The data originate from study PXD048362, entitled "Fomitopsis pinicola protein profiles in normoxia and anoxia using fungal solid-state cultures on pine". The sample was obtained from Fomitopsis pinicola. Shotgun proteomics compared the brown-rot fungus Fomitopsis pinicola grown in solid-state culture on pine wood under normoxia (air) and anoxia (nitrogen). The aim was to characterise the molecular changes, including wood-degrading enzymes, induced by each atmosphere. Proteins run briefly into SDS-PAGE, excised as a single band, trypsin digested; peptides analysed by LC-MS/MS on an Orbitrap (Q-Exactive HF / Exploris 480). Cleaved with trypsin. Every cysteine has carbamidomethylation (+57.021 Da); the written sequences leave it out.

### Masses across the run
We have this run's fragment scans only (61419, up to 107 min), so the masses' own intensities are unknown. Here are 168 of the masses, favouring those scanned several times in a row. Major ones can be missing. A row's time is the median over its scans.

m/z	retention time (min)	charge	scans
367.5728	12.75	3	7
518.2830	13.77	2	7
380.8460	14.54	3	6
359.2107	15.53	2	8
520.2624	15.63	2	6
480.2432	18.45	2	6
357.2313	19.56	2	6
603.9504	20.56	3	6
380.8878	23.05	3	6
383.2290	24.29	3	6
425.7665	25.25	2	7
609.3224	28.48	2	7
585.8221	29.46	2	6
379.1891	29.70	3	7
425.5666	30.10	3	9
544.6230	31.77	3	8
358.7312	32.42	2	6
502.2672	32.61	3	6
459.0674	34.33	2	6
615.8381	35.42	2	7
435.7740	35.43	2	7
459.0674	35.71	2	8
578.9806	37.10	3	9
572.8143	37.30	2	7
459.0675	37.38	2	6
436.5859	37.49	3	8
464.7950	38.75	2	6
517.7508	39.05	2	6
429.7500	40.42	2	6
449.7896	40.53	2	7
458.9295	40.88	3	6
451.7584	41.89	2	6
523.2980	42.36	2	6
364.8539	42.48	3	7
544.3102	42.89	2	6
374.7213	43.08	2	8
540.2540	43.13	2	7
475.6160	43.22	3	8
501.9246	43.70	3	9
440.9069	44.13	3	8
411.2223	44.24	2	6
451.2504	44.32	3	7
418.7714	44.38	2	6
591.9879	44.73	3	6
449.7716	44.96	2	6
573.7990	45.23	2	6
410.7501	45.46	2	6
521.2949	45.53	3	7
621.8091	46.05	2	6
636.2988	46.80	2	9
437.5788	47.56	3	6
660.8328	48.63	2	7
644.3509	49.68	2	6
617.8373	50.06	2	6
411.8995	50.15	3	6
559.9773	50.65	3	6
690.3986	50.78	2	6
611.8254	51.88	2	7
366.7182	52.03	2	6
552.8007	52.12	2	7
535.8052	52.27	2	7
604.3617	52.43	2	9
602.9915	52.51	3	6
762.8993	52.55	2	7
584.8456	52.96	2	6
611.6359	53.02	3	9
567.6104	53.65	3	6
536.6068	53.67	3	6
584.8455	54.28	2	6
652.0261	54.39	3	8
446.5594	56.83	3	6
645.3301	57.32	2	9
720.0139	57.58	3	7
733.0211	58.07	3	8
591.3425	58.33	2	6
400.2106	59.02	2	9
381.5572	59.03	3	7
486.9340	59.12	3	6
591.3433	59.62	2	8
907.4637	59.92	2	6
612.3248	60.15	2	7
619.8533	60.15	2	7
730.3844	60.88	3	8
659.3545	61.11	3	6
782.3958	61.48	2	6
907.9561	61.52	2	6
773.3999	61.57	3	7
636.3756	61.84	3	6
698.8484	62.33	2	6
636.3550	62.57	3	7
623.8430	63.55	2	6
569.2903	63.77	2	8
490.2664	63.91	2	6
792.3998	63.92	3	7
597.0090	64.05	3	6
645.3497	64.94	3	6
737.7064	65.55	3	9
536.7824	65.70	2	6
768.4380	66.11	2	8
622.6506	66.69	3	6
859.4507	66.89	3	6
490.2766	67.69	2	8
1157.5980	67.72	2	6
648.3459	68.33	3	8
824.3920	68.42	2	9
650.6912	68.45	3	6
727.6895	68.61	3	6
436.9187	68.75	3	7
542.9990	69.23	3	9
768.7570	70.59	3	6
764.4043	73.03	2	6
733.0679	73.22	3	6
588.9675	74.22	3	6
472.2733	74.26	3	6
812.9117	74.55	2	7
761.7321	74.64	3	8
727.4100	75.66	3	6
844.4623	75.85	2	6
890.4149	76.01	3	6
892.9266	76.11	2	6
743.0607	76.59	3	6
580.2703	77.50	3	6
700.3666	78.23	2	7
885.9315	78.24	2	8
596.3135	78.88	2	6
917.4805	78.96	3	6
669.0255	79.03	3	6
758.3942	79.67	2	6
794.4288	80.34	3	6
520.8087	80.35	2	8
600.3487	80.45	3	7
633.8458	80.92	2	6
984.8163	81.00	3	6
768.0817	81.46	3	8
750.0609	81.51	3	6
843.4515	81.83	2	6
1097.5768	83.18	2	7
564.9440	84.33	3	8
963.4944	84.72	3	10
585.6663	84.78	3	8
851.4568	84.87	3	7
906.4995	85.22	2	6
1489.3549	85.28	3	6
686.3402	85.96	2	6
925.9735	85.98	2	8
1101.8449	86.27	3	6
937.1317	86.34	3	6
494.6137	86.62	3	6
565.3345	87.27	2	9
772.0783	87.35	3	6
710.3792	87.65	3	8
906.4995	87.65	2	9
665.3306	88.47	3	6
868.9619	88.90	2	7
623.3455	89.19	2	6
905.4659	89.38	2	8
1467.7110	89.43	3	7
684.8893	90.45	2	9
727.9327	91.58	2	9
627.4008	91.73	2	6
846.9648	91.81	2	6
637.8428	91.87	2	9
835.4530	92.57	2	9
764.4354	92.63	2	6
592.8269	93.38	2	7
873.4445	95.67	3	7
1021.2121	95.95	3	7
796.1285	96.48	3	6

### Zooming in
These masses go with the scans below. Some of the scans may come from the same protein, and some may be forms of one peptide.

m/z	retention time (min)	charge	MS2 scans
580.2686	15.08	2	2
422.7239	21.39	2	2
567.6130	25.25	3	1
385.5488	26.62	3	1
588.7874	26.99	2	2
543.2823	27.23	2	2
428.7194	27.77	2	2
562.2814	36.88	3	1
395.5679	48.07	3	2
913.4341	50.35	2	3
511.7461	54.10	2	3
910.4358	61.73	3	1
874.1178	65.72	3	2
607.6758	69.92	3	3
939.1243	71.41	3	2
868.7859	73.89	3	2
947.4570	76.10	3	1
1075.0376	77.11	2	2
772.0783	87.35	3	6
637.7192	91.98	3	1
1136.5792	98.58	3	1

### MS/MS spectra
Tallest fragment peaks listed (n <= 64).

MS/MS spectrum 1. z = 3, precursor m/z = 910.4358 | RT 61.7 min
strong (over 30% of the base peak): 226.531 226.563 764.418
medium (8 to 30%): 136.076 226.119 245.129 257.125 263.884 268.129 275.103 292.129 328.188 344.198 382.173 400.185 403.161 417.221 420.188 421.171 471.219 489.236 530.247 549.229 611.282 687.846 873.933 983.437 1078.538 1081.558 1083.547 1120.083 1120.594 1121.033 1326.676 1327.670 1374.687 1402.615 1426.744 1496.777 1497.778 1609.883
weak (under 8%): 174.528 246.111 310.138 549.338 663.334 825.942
What each peak is: y4 = 417.221 | y7 +PHL = 764.418 | y10 +QAD = 1078.538 | y13 +PQA = 1374.687 | y13^2 = 687.846 | y17^2 = 873.933 | b3 +[Acetyl]-SYQ = 421.171 | b4 +Q = 549.229 | b8 = 983.437 | b2-18 = 275.103 | b3-18 = 403.161 | int(YQQ) = 420.188 | int(PQAQAD) = 611.282 | imm. Y = 136.076
Likeliest peptide: [Acetyl]-SYQQLTGYPSSTPQAQADPHLGNAR
ID confidence: probable, 90%
Alternatives: none close
From: Altered inheritance of mitochondria protein 24, mitochondrial (FOMPIDRAFT_38645, S8FTD1, Fomitopsis schrenkii)

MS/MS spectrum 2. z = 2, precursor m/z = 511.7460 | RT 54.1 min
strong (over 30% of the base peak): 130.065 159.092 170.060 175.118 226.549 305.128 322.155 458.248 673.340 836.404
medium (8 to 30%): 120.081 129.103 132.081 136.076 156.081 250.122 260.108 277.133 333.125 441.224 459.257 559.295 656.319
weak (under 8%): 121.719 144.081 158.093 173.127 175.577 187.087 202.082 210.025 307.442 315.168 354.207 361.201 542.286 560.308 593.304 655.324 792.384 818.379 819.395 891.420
What each peak is: y1 +R = 175.118 | y2 +W = 361.201 | y3 +P = 458.248 | y4 +T = 559.295 | y5 +N = 673.340 | y6 +Y = 836.404 | y1-17 = 158.093 | y3-17 = 441.224 | y5-18 = 655.324 | y5-17 = 656.319 | y6-18 = 818.379 | a2 = 322.155 | imm. Y = 136.076 | imm. W = 159.092
Likeliest peptide: WYNTPWR
ID confidence: secure, 99%
Alternatives: none close
From: NAD-binding protein (FOMPIDRAFT_1041084, S8FUM8, Fomitopsis schrenkii)

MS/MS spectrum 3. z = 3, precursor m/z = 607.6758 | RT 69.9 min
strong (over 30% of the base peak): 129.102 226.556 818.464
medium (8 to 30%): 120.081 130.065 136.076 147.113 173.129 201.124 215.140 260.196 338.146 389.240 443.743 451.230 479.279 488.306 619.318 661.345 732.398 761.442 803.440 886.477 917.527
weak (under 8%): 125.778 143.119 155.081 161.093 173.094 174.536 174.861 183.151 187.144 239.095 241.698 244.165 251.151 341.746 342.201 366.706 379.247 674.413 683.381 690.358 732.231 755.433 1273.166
What each peak is: y1 +K = 147.113 | y2 +L = 260.196 | y3 +E = 389.240 | y4 +V = 488.306 | y6 +SV = 674.413 | y7 +S = 761.442 | y8 +G = 818.464 | y9 +V = 917.527 | b3 +EAH = 338.146 | b4 +L = 451.230 | b6 +PA = 619.318 | b7 +L = 732.398 | b7^2 = 366.706 | b8 +A = 803.440 | y1-18 = 129.102 | b9-18 = 886.477 | b9-18^2 = 443.743 | a2 = 173.094 | int(TV-28) = 173.129 | int(TV) = 201.124 | int(HL) = 251.151 | int(VEL) = 342.201
Likeliest peptide: EAHLPALATVGSSVVELK
ID confidence: secure, 99%
Alternatives: none close
From: NAD-binding protein (FOMPIDRAFT_1041084, S8FUM8, Fomitopsis schrenkii)

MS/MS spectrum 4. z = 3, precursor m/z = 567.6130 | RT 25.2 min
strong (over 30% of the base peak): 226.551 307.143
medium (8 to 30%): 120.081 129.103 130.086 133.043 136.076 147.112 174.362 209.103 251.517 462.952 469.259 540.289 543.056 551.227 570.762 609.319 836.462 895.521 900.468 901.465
What each peak is: y1 +K = 147.112 | y8 = 900.468 | b2 +HA = 209.103 | b4 +FL = 469.259 | b5 +A = 540.289 | y1-18 = 129.103 | y1-17 = 130.086 | y8-64 = 836.462 | imm. F = 120.081 | imm. C(cam) = 133.043 | y8 isotope = 901.465
Likeliest peptide: HAFLACTPGIHM[Oxidation]TTK
ID confidence: probable, 90%
Alternatives: none close
From: Altered inheritance of mitochondria protein 24, mitochondrial (FOMPIDRAFT_38645, S8FTD1, Fomitopsis schrenkii)

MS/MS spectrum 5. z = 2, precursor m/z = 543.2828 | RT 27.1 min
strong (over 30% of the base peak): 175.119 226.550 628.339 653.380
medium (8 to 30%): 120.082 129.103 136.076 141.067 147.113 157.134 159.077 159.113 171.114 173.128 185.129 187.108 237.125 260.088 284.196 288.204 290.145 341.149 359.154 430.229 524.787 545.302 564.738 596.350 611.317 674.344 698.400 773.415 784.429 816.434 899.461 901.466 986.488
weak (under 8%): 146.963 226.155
What each peak is: y1 +R = 175.119 | y2 +I = 288.204 | y5 +PNE = 628.339 | y7 +GV = 784.429 | y8 +D = 899.461 | y9 +S = 986.488 | b2 +VS = 187.108 | b4 +DG = 359.154 | y5-17 = 611.317 | b4-18 = 341.149 | a2 = 159.113 | int(SDG) = 260.088
Likeliest peptide: VSDGVPNEIR
ID confidence: secure, 99%
Alternatives: none close
From: NAD-binding protein (FOMPIDRAFT_1041084, S8FUM8, Fomitopsis schrenkii)

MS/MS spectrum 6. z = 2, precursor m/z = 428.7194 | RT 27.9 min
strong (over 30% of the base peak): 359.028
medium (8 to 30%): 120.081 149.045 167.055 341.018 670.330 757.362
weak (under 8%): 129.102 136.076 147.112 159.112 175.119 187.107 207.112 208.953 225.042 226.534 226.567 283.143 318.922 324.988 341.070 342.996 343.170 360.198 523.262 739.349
What each peak is: y1 +R = 175.119 | y3 +NA = 360.198 | y4 +Y = 523.262 | y5 +F = 670.330 | y6 +S = 757.362 | b2 +VS = 187.107 | y3-17 = 343.170 | y6-18 = 739.349 | a2 = 159.112 | imm. F = 120.081 | imm. Y = 136.076
Likeliest peptide: VSFYNAR
ID confidence: secure, 99%
Alternatives: none close
From: NAD-binding protein (FOMPIDRAFT_1041084, S8FUM8, Fomitopsis schrenkii)

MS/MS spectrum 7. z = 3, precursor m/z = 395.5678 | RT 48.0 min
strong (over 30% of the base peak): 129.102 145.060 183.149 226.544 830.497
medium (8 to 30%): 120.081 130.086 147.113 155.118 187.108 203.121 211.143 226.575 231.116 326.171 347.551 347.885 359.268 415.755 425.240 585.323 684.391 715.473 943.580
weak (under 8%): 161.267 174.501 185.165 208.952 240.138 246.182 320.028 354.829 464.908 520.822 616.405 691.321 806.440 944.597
What each peak is: y1 +K = 147.113 | y2 +V = 246.182 | y3 +L = 359.268 | y5 +EK = 616.405 | y6 +V = 715.473 | y7 +D = 830.497 | y7^2 = 415.755 | y8 +I = 943.580 | y9^2 +P = 520.822 | y9^3 = 347.551 | b2 +GS = 145.060 | y1-18 = 129.102 | y1-17 = 130.086 | int(PID) = 326.171 | int(PIDV) = 425.240 | y9^3 isotope = 347.885
Likeliest peptide: GSPIDVEKLVK
ID confidence: secure, 99%
Alternatives: none close
From: NAD-binding protein (FOMPIDRAFT_1041084, S8FUM8, Fomitopsis schrenkii)

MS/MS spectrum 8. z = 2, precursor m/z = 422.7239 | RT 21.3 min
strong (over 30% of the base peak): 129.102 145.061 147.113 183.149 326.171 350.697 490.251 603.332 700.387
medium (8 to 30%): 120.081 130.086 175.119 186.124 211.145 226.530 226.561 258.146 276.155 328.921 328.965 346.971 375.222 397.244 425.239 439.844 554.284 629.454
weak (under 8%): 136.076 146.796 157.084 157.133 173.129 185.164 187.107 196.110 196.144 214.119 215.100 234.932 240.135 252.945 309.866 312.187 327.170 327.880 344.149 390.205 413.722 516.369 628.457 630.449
Relative to scan 7, the neutral mass is about 340.25 Da lighter. Recurring here: that scan's b2 and y1. Shifted by that mass, divided by the ion's charge: that scan's y5 to 276.155 (y2 here), y6 to 375.222 (y3 here), y7 to 490.251 (y4 here), y8 to 603.332 (y5 here), y9^2 to 350.697 (y6^2 here).
What each peak is: y1 +K = 147.113 | y2 +E = 276.155 | y3 +V = 375.222 | y4 +D = 490.251 | y5 +I = 603.332 | y6 +P = 700.387 | y6^2 = 350.697 | b2 +GS = 145.061 | y1-18 = 129.102 | y1-17 = 130.086 | y2-18 = 258.146 | a3 = 214.119 | precursor-18^2 = 413.722 | int(PI-28) = 183.149 | int(DV-28) = 187.107 | int(PI) = 211.145 | int(DV) = 215.100 | int(PID) = 326.171 | int(PIDV) = 425.239 | int(PIDVE) = 554.284
Likeliest peptide: GSPIDVEK
ID confidence: probable, 95%
Alternatives: none close
From: NAD-binding protein (FOMPIDRAFT_1041084, S8FUM8, Fomitopsis schrenkii)

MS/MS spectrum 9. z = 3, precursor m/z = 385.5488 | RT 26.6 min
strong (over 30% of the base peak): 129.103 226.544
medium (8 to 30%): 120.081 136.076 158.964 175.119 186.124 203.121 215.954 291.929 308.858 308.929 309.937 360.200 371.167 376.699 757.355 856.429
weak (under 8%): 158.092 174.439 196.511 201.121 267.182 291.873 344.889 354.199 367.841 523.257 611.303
Relative to scan 6, the neutral mass is about 298.20 Da heavier. Recurring here: scan 6's y1, y3, y4 and y6.
What each peak is: y1 +R = 175.119 | y3 +NA = 360.200 | y4 +Y = 523.257 | y6 +SF = 757.355 | y7 +V = 856.429 | y1-17 = 158.092 | imm. F = 120.081 | imm. Y = 136.076
Likeliest peptide: IGKVSFYNAR
ID confidence: probable, 95%
Alternatives: none close
From: NAD-binding protein (FOMPIDRAFT_1041084, S8FUM8, Fomitopsis schrenkii)

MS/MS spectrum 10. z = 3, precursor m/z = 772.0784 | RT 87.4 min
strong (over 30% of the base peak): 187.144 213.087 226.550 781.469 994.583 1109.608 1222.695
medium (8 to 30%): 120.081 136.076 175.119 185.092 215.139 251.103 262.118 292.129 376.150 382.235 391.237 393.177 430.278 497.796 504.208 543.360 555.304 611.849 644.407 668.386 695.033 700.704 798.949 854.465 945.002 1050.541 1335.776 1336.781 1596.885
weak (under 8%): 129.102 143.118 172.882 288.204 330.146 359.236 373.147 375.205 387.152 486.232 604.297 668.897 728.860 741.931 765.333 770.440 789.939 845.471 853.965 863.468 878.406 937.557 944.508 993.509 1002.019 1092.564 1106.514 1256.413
What each peak is: y1 +R = 175.119 | y2 +L = 288.204 | y3 +A = 359.236 | y4 +A = 430.278 | y5 +L = 543.360 | y6 +T = 644.407 | y7 +H = 781.469 | y7^2 = 391.237 | y9 +GV = 937.557 | y10 +G = 994.583 | y10^2 = 497.796 | y11 +D = 1109.608 | y11^2 = 555.304 | y12 +L = 1222.695 | y12^2 = 611.849 | y13 +L = 1335.776 | y13^2 = 668.386 | y14^2 +F = 741.931 | y15^2 +G = 770.440 | y16 +G = 1596.885 | y16^2 = 798.949 | y18^2 +YQ = 944.508 | y19^2 +D = 1002.019 | y20^2 +P = 1050.541 | y20^3 = 700.704 | b2 +TI = 215.139 | y7-18^2 = 382.235 | y11-17 = 1092.564 | y16-18^2 = 789.939 | y17-18^2 = 853.965 | y17-17^2 = 854.465 | y19-17^2 = 993.509 | a2 = 187.144 | int(PD-28) = 185.092 | int(PD) = 213.087 | int(GGF) = 262.118 | int(YQ) = 292.129 | int(GGFL) = 375.205 | int(PDY) = 376.150 | int(PDYQ) = 504.208 | imm. F = 120.081 | imm. Y = 136.076 | y18^2 isotope = 945.002 | y13 isotope = 1336.781
Likeliest peptide: TIPDYQGGFLLDGGVHTLAALR
ID confidence: secure, 99%
Alternatives: none close
From: NAD-binding protein (FOMPIDRAFT_1041084, S8FUM8, Fomitopsis schrenkii)

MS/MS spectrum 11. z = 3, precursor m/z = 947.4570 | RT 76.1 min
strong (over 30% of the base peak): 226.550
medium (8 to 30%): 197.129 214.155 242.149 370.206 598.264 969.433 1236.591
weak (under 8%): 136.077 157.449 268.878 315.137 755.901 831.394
What each peak is: y4 = 598.264 | y7 +AWN = 969.433 | b2 +QL = 242.149 | b3 +Q = 370.206 | a2 = 214.155 | imm. Y = 136.077
Likeliest peptide: QLQPGEQWIVNNDHLVAWNCQYK
ID confidence: uncertain, 60%
Alternatives: none close
From: Altered inheritance of mitochondria protein 24, mitochondrial (FOMPIDRAFT_38645, S8FTD1, Fomitopsis schrenkii), if the peptide is right

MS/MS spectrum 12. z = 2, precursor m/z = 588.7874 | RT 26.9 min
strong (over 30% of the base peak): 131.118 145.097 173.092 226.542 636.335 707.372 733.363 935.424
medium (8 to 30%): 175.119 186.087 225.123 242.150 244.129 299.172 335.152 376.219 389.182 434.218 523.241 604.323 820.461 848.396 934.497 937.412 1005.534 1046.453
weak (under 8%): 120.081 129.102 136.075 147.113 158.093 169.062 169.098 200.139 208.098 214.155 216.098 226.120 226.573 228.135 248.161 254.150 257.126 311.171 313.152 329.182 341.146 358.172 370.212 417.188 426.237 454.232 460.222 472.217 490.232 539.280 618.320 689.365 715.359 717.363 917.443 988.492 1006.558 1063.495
What each peak is: y1 +R = 175.119 | y2 +C = 335.152 | y3 +V = 434.218 | y5 +GL = 604.323 | y6 +E = 733.363 | y7 +D = 848.396 | y8 +S = 935.424 | y9 +Q = 1063.495 | b2 +LQ = 242.150 | b3 +S = 329.182 | y1-17 = 158.093 | y3-17 = 417.188 | y6-18 = 715.359 | y9-17 = 1046.453 | y9-18^2 = 523.241 | b2-17 = 225.123 | b3-18 = 311.171 | a2 = 214.155
Likeliest peptide: LQSDEGLVCR
ID confidence: secure, 99%
Alternatives: none close
From: Altered inheritance of mitochondria protein 24, mitochondrial (FOMPIDRAFT_38645, S8FTD1, Fomitopsis schrenkii)
Further peaks fit a co-eluting peptide: TAANLAPYGATK/2 at m/z 589.31, with y1 = 147.113 | b2 = 173.092 | b3 = 244.129 | y2 = 248.161 | b4 = 358.172 | y4 = 376.219 | y5 = 539.280 | y6 = 636.335 | y7 = 707.372 | y8 = 820.461 | y9 = 934.497 | y10 = 1005.534

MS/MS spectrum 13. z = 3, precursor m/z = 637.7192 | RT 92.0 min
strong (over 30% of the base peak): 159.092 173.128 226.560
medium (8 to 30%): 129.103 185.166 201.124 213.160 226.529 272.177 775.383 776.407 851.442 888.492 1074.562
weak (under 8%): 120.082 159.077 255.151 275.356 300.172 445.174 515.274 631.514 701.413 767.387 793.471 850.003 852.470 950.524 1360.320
What each peak is: y8 = 851.442 | y9 +V = 950.524 | y13^2 = 701.413 | y15^2 +PS = 793.471 | y16^2 +L = 850.003 | b2 +VI = 213.160 | a2 = 185.166 | imm. F = 120.082
Likeliest peptide: VILPSPIKLVSGFASLNR
ID confidence: probable, 90%
Alternatives: none close
From: NAD-binding protein (FOMPIDRAFT_1041084, S8FUM8, Fomitopsis schrenkii)

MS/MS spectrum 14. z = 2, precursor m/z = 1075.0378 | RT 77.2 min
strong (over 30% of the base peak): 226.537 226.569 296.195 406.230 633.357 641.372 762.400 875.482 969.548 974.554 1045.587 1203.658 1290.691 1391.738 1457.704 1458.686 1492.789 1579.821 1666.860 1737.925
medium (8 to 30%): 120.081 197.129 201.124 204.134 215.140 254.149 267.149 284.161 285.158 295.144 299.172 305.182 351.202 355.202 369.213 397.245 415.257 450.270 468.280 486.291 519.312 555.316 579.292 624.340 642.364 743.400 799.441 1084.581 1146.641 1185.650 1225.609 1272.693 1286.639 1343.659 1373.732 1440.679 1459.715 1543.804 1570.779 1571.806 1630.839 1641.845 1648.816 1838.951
What each peak is: y6 = 641.372 | y8 +GT = 799.441 | y10 +GL = 969.548 | y11 +D = 1084.581 | y13 +SD = 1286.639 | y14 +G = 1343.659 | y15 +N = 1457.704 | y16 +I = 1570.779 | b2 +FF = 295.144 | b5 +VNA = 579.292 | y6-17 = 624.340 | y15-17 = 1440.679 | a2 = 267.149 | imm. F = 120.081
Likeliest peptide: FFVNAINGSDDGLGTPQGALR
ID confidence: secure, 99%
Alternatives: none close
From: NAD-binding protein (FOMPIDRAFT_1041084, S8FUM8, Fomitopsis schrenkii)

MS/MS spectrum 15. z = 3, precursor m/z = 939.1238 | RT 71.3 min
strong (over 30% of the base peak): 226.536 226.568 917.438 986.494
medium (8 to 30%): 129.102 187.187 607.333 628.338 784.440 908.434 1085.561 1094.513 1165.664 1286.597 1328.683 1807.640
Against scan 5, this peptide measures about 1729.80 Da heavier. Shared peaks include scan 5's y5, y7 and y9.
What each peak is: y5 = 628.338 | y7 +GV = 784.440 | y9 +SD = 986.494 | y10 +V = 1085.561 | y11^2 +K = 607.333 | y12 +D = 1328.683 | b21^2 = 1094.513
Likeliest peptide: DKDGNVTGETEEVIDKVSDGVPNEIR
ID confidence: probable, 90%
Alternatives: none close
From: NAD-binding protein (FOMPIDRAFT_1041084, S8FUM8, Fomitopsis schrenkii)

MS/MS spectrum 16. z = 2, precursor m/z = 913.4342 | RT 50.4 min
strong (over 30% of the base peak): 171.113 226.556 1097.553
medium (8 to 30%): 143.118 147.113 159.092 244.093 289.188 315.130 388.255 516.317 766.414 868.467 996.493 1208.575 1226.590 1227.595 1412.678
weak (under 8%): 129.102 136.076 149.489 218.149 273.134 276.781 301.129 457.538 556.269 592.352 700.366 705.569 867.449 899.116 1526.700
What each peak is: y1 +K = 147.113 | y2 +A = 218.149 | y3 +A = 289.188 | y4 +V = 388.255 | y5 +Q = 516.317 | y7 +SY = 766.414 | y8 +T = 867.449 | y9 +E = 996.493 | y10 +T = 1097.553 | y11 +E = 1226.590 | y12 +W = 1412.678 | y13 +N = 1526.700 | b2 +VA = 171.113 | y1-18 = 129.102 | y11-18 = 1208.575 | a2 = 143.118 | int(EN) = 244.093 | int(NW-28) = 273.134 | int(NW) = 301.129 | int(AEN) = 315.130 | imm. Y = 136.076 | imm. W = 159.092 | y11 isotope = 1227.595
Likeliest peptide: VAENWETETSYQVAAK
ID confidence: secure, 99%
Alternatives: none close
From: NAD-binding protein (FOMPIDRAFT_1041084, S8FUM8, Fomitopsis schrenkii)

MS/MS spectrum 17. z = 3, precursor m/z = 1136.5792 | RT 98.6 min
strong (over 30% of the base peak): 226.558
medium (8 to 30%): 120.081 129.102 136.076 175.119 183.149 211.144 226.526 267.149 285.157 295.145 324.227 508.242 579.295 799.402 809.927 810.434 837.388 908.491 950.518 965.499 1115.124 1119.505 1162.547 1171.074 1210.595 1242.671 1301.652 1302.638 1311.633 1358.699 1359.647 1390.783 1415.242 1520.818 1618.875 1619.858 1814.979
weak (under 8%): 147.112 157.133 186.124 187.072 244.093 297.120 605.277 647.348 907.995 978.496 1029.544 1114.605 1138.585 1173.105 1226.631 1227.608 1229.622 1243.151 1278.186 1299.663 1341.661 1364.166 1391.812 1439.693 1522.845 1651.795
What each peak is: y1 +K = 147.112 | y18^2 = 950.518 | y20^2 +GT = 1029.544 | y22^2 +GL = 1114.605 | y24^2 +DD = 1229.622 | y26^2 +GS = 1301.652 | y27^2 +N = 1358.699 | y28^2 +I = 1415.242 | b2 +FF = 295.145 | b5 +VNA = 579.295 | y1-18 = 129.102 | a2 = 267.149 | imm. F = 120.081
Likeliest peptide: FFVNAINGSDDGLGTPQGALRDVAFIEAALNSK
ID confidence: probable, 90%
Alternatives: none close
From: NAD-binding protein (FOMPIDRAFT_1041084, S8FUM8, Fomitopsis schrenkii)

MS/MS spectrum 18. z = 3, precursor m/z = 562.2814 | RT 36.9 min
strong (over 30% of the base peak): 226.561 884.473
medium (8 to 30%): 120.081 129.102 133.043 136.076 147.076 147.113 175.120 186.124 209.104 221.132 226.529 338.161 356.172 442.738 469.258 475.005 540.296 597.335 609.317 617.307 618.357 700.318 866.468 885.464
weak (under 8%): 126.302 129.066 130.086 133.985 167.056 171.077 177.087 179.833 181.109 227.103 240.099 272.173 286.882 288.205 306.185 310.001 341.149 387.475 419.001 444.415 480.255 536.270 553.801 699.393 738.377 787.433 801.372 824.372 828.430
Relative to scan 4, the neutral mass is about 15.99 Da lighter. Shared peaks include scan 4's b2, b4, b5 and y1. Shifted by that mass: scan 4's y8 to 884.473.
What each peak is: y1 +K = 147.113 | y4 +MTT = 480.255 | y5 +H = 617.307 | y8 +PGI = 884.473 | y8^2 = 442.738 | b2 +HA = 209.104 | b3 +F = 356.172 | b4 +L = 469.258 | b5 +A = 540.296 | b6 +C = 700.318 | b7 +T = 801.372 | y1-18 = 129.102 | y1-17 = 130.086 | y8-18 = 866.468 | b3-18 = 338.161 | a2 = 181.109 | int(PGIHM) = 536.270 | imm. F = 120.081 | imm. C(cam) = 133.043
Likeliest peptide: HAFLACTPGIHMTTK
ID confidence: secure, 99%
Alternatives: none close
From: Altered inheritance of mitochondria protein 24, mitochondrial (FOMPIDRAFT_38645, S8FTD1, Fomitopsis schrenkii)

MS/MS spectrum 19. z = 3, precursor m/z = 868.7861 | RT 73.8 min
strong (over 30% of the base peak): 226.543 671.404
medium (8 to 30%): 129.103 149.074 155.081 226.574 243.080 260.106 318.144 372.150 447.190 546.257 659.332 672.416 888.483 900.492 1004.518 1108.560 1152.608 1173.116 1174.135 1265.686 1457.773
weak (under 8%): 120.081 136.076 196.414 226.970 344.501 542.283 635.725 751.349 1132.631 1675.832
What each peak is: y6 = 671.404 | y9 +SMD = 1004.518 | y14 = 1457.773 | y17^2 +LTK = 900.492 | y22^2 = 1173.116 | b2 +MQ = 260.106 | y1-18 = 129.103 | b2-17 = 243.080 | int(PGY) = 318.144 | int(PGYEV) = 546.257 | imm. Y = 136.076
Likeliest peptide: MQPGYEVLTKPGSLVSMDPTVQVK
ID confidence: uncertain, 60%
Alternatives: none close
From: Altered inheritance of mitochondria protein 24, mitochondrial (FOMPIDRAFT_38645, S8FTD1, Fomitopsis schrenkii), if the peptide is right

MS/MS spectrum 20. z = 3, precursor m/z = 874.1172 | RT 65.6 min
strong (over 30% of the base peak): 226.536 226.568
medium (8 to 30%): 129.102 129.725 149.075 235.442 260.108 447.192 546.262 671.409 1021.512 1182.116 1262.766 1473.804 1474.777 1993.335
What each peak is: y6 = 671.409 | b2 +MQ = 260.108 | y1-18 = 129.102
Likeliest peptide: MQPGYEVLTKPGSLVSM[Oxidation]DPTVQVK
ID confidence: uncertain, 60%
Alternatives: none close
From: Altered inheritance of mitochondria protein 24, mitochondrial (FOMPIDRAFT_38645, S8FTD1, Fomitopsis schrenkii), if the peptide is right

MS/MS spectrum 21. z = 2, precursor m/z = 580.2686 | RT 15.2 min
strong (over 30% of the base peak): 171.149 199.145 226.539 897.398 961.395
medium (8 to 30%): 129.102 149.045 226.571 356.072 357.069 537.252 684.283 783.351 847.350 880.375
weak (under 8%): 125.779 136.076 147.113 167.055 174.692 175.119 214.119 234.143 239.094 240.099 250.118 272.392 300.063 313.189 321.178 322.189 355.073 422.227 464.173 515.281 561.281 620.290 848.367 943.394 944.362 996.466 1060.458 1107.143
What each peak is: y1 +K = 147.113 | y2 +S = 234.143 | y3 +S = 321.178 | y4 +T = 422.227 | y5 +D = 537.252 | y6 +M[Oxidation] = 684.283 | y7 +Y = 847.350 | y8 +N = 961.395 | y9 +V = 1060.458 | b2 +VV = 199.145 | b3 +N = 313.189 | y1-18 = 129.102 | y6-64 = 620.290 | y7-64 = 783.351 | y8-64 = 897.398 | y8-18 = 943.394 | y8-17 = 944.362 | y9-64 = 996.466 | a2 = 171.149 | int(VN) = 214.119 | imm. Y = 136.076
Likeliest peptide: VVNYM[Oxidation]DTSSK
ID confidence: secure, 99%
Alternatives: none close
From: NAD-binding protein (FOMPIDRAFT_1041084, S8FUM8, Fomitopsis schrenkii)

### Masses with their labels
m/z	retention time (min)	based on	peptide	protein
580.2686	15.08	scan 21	VVNYM[Oxidation]DTSSK	NAD-binding protein (S8FUM8)
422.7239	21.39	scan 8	GSPIDVEK	NAD-binding protein (S8FUM8)
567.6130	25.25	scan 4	HAFLACTPGIHM[Oxidation]TTK	Altered inheritance of mitochondria protein 24, mitochondrial (S8FTD1)
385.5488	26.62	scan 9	IGKVSFYNAR	NAD-binding protein (S8FUM8)
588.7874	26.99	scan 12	LQSDEGLVCR	Altered inheritance of mitochondria protein 24, mitochondrial (S8FTD1)
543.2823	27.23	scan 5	VSDGVPNEIR	NAD-binding protein (S8FUM8)
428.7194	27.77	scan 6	VSFYNAR	NAD-binding protein (S8FUM8)
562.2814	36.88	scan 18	HAFLACTPGIHMTTK	Altered inheritance of mitochondria protein 24, mitochondrial (S8FTD1)
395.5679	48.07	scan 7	GSPIDVEKLVK	NAD-binding protein (S8FUM8)
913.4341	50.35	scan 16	VAENWETETSYQVAAK	NAD-binding protein (S8FUM8)
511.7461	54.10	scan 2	WYNTPWR	NAD-binding protein (S8FUM8)
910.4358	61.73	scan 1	[Acetyl]-SYQQLTGYPSSTPQAQADPHLGNAR	Altered inheritance of mitochondria protein 24, mitochondrial (S8FTD1)
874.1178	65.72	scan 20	MQPGYEVLTKPGSLVSM[Oxidation]DPTVQVK (uncertain)	Altered inheritance of mitochondria protein 24, mitochondrial (S8FTD1), if the peptide is right
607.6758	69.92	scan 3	EAHLPALATVGSSVVELK	NAD-binding protein (S8FUM8)
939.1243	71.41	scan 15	DKDGNVTGETEEVIDKVSDGVPNEIR	NAD-binding protein (S8FUM8)
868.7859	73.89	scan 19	MQPGYEVLTKPGSLVSMDPTVQVK (uncertain)	Altered inheritance of mitochondria protein 24, mitochondrial (S8FTD1), if the peptide is right
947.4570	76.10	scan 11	QLQPGEQWIVNNDHLVAWNCQYK (uncertain)	Altered inheritance of mitochondria protein 24, mitochondrial (S8FTD1), if the peptide is right
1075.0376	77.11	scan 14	FFVNAINGSDDGLGTPQGALR	NAD-binding protein (S8FUM8)
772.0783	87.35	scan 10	TIPDYQGGFLLDGGVHTLAALR	NAD-binding protein (S8FUM8)
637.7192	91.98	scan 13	VILPSPIKLVSGFASLNR	NAD-binding protein (S8FUM8)
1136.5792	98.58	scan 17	FFVNAINGSDDGLGTPQGALRDVAFIEAALNSK	NAD-binding protein (S8FUM8)

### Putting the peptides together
- Scans 1, 4, 12 and 18: 3 peptides of Altered inheritance of mitochondria protein 24, mitochondrial (FOMPIDRAFT_38645, S8FTD1, Fomitopsis schrenkii). These scans cover residues 2-26, 127-141 and 213-222 of its 252 residues. Scans 11, 19 and 20 may belong here too.
- Scans 2, 3, 5, 6, 7, 8, 9, 10, 13, 14, 15, 16, 17 and 21: 14 peptides of NAD-binding protein (FOMPIDRAFT_1041084, S8FUM8, Fomitopsis schrenkii). These scans cover residues 17-34, 141-156, 163-229 and 307-376 of its 378 residues.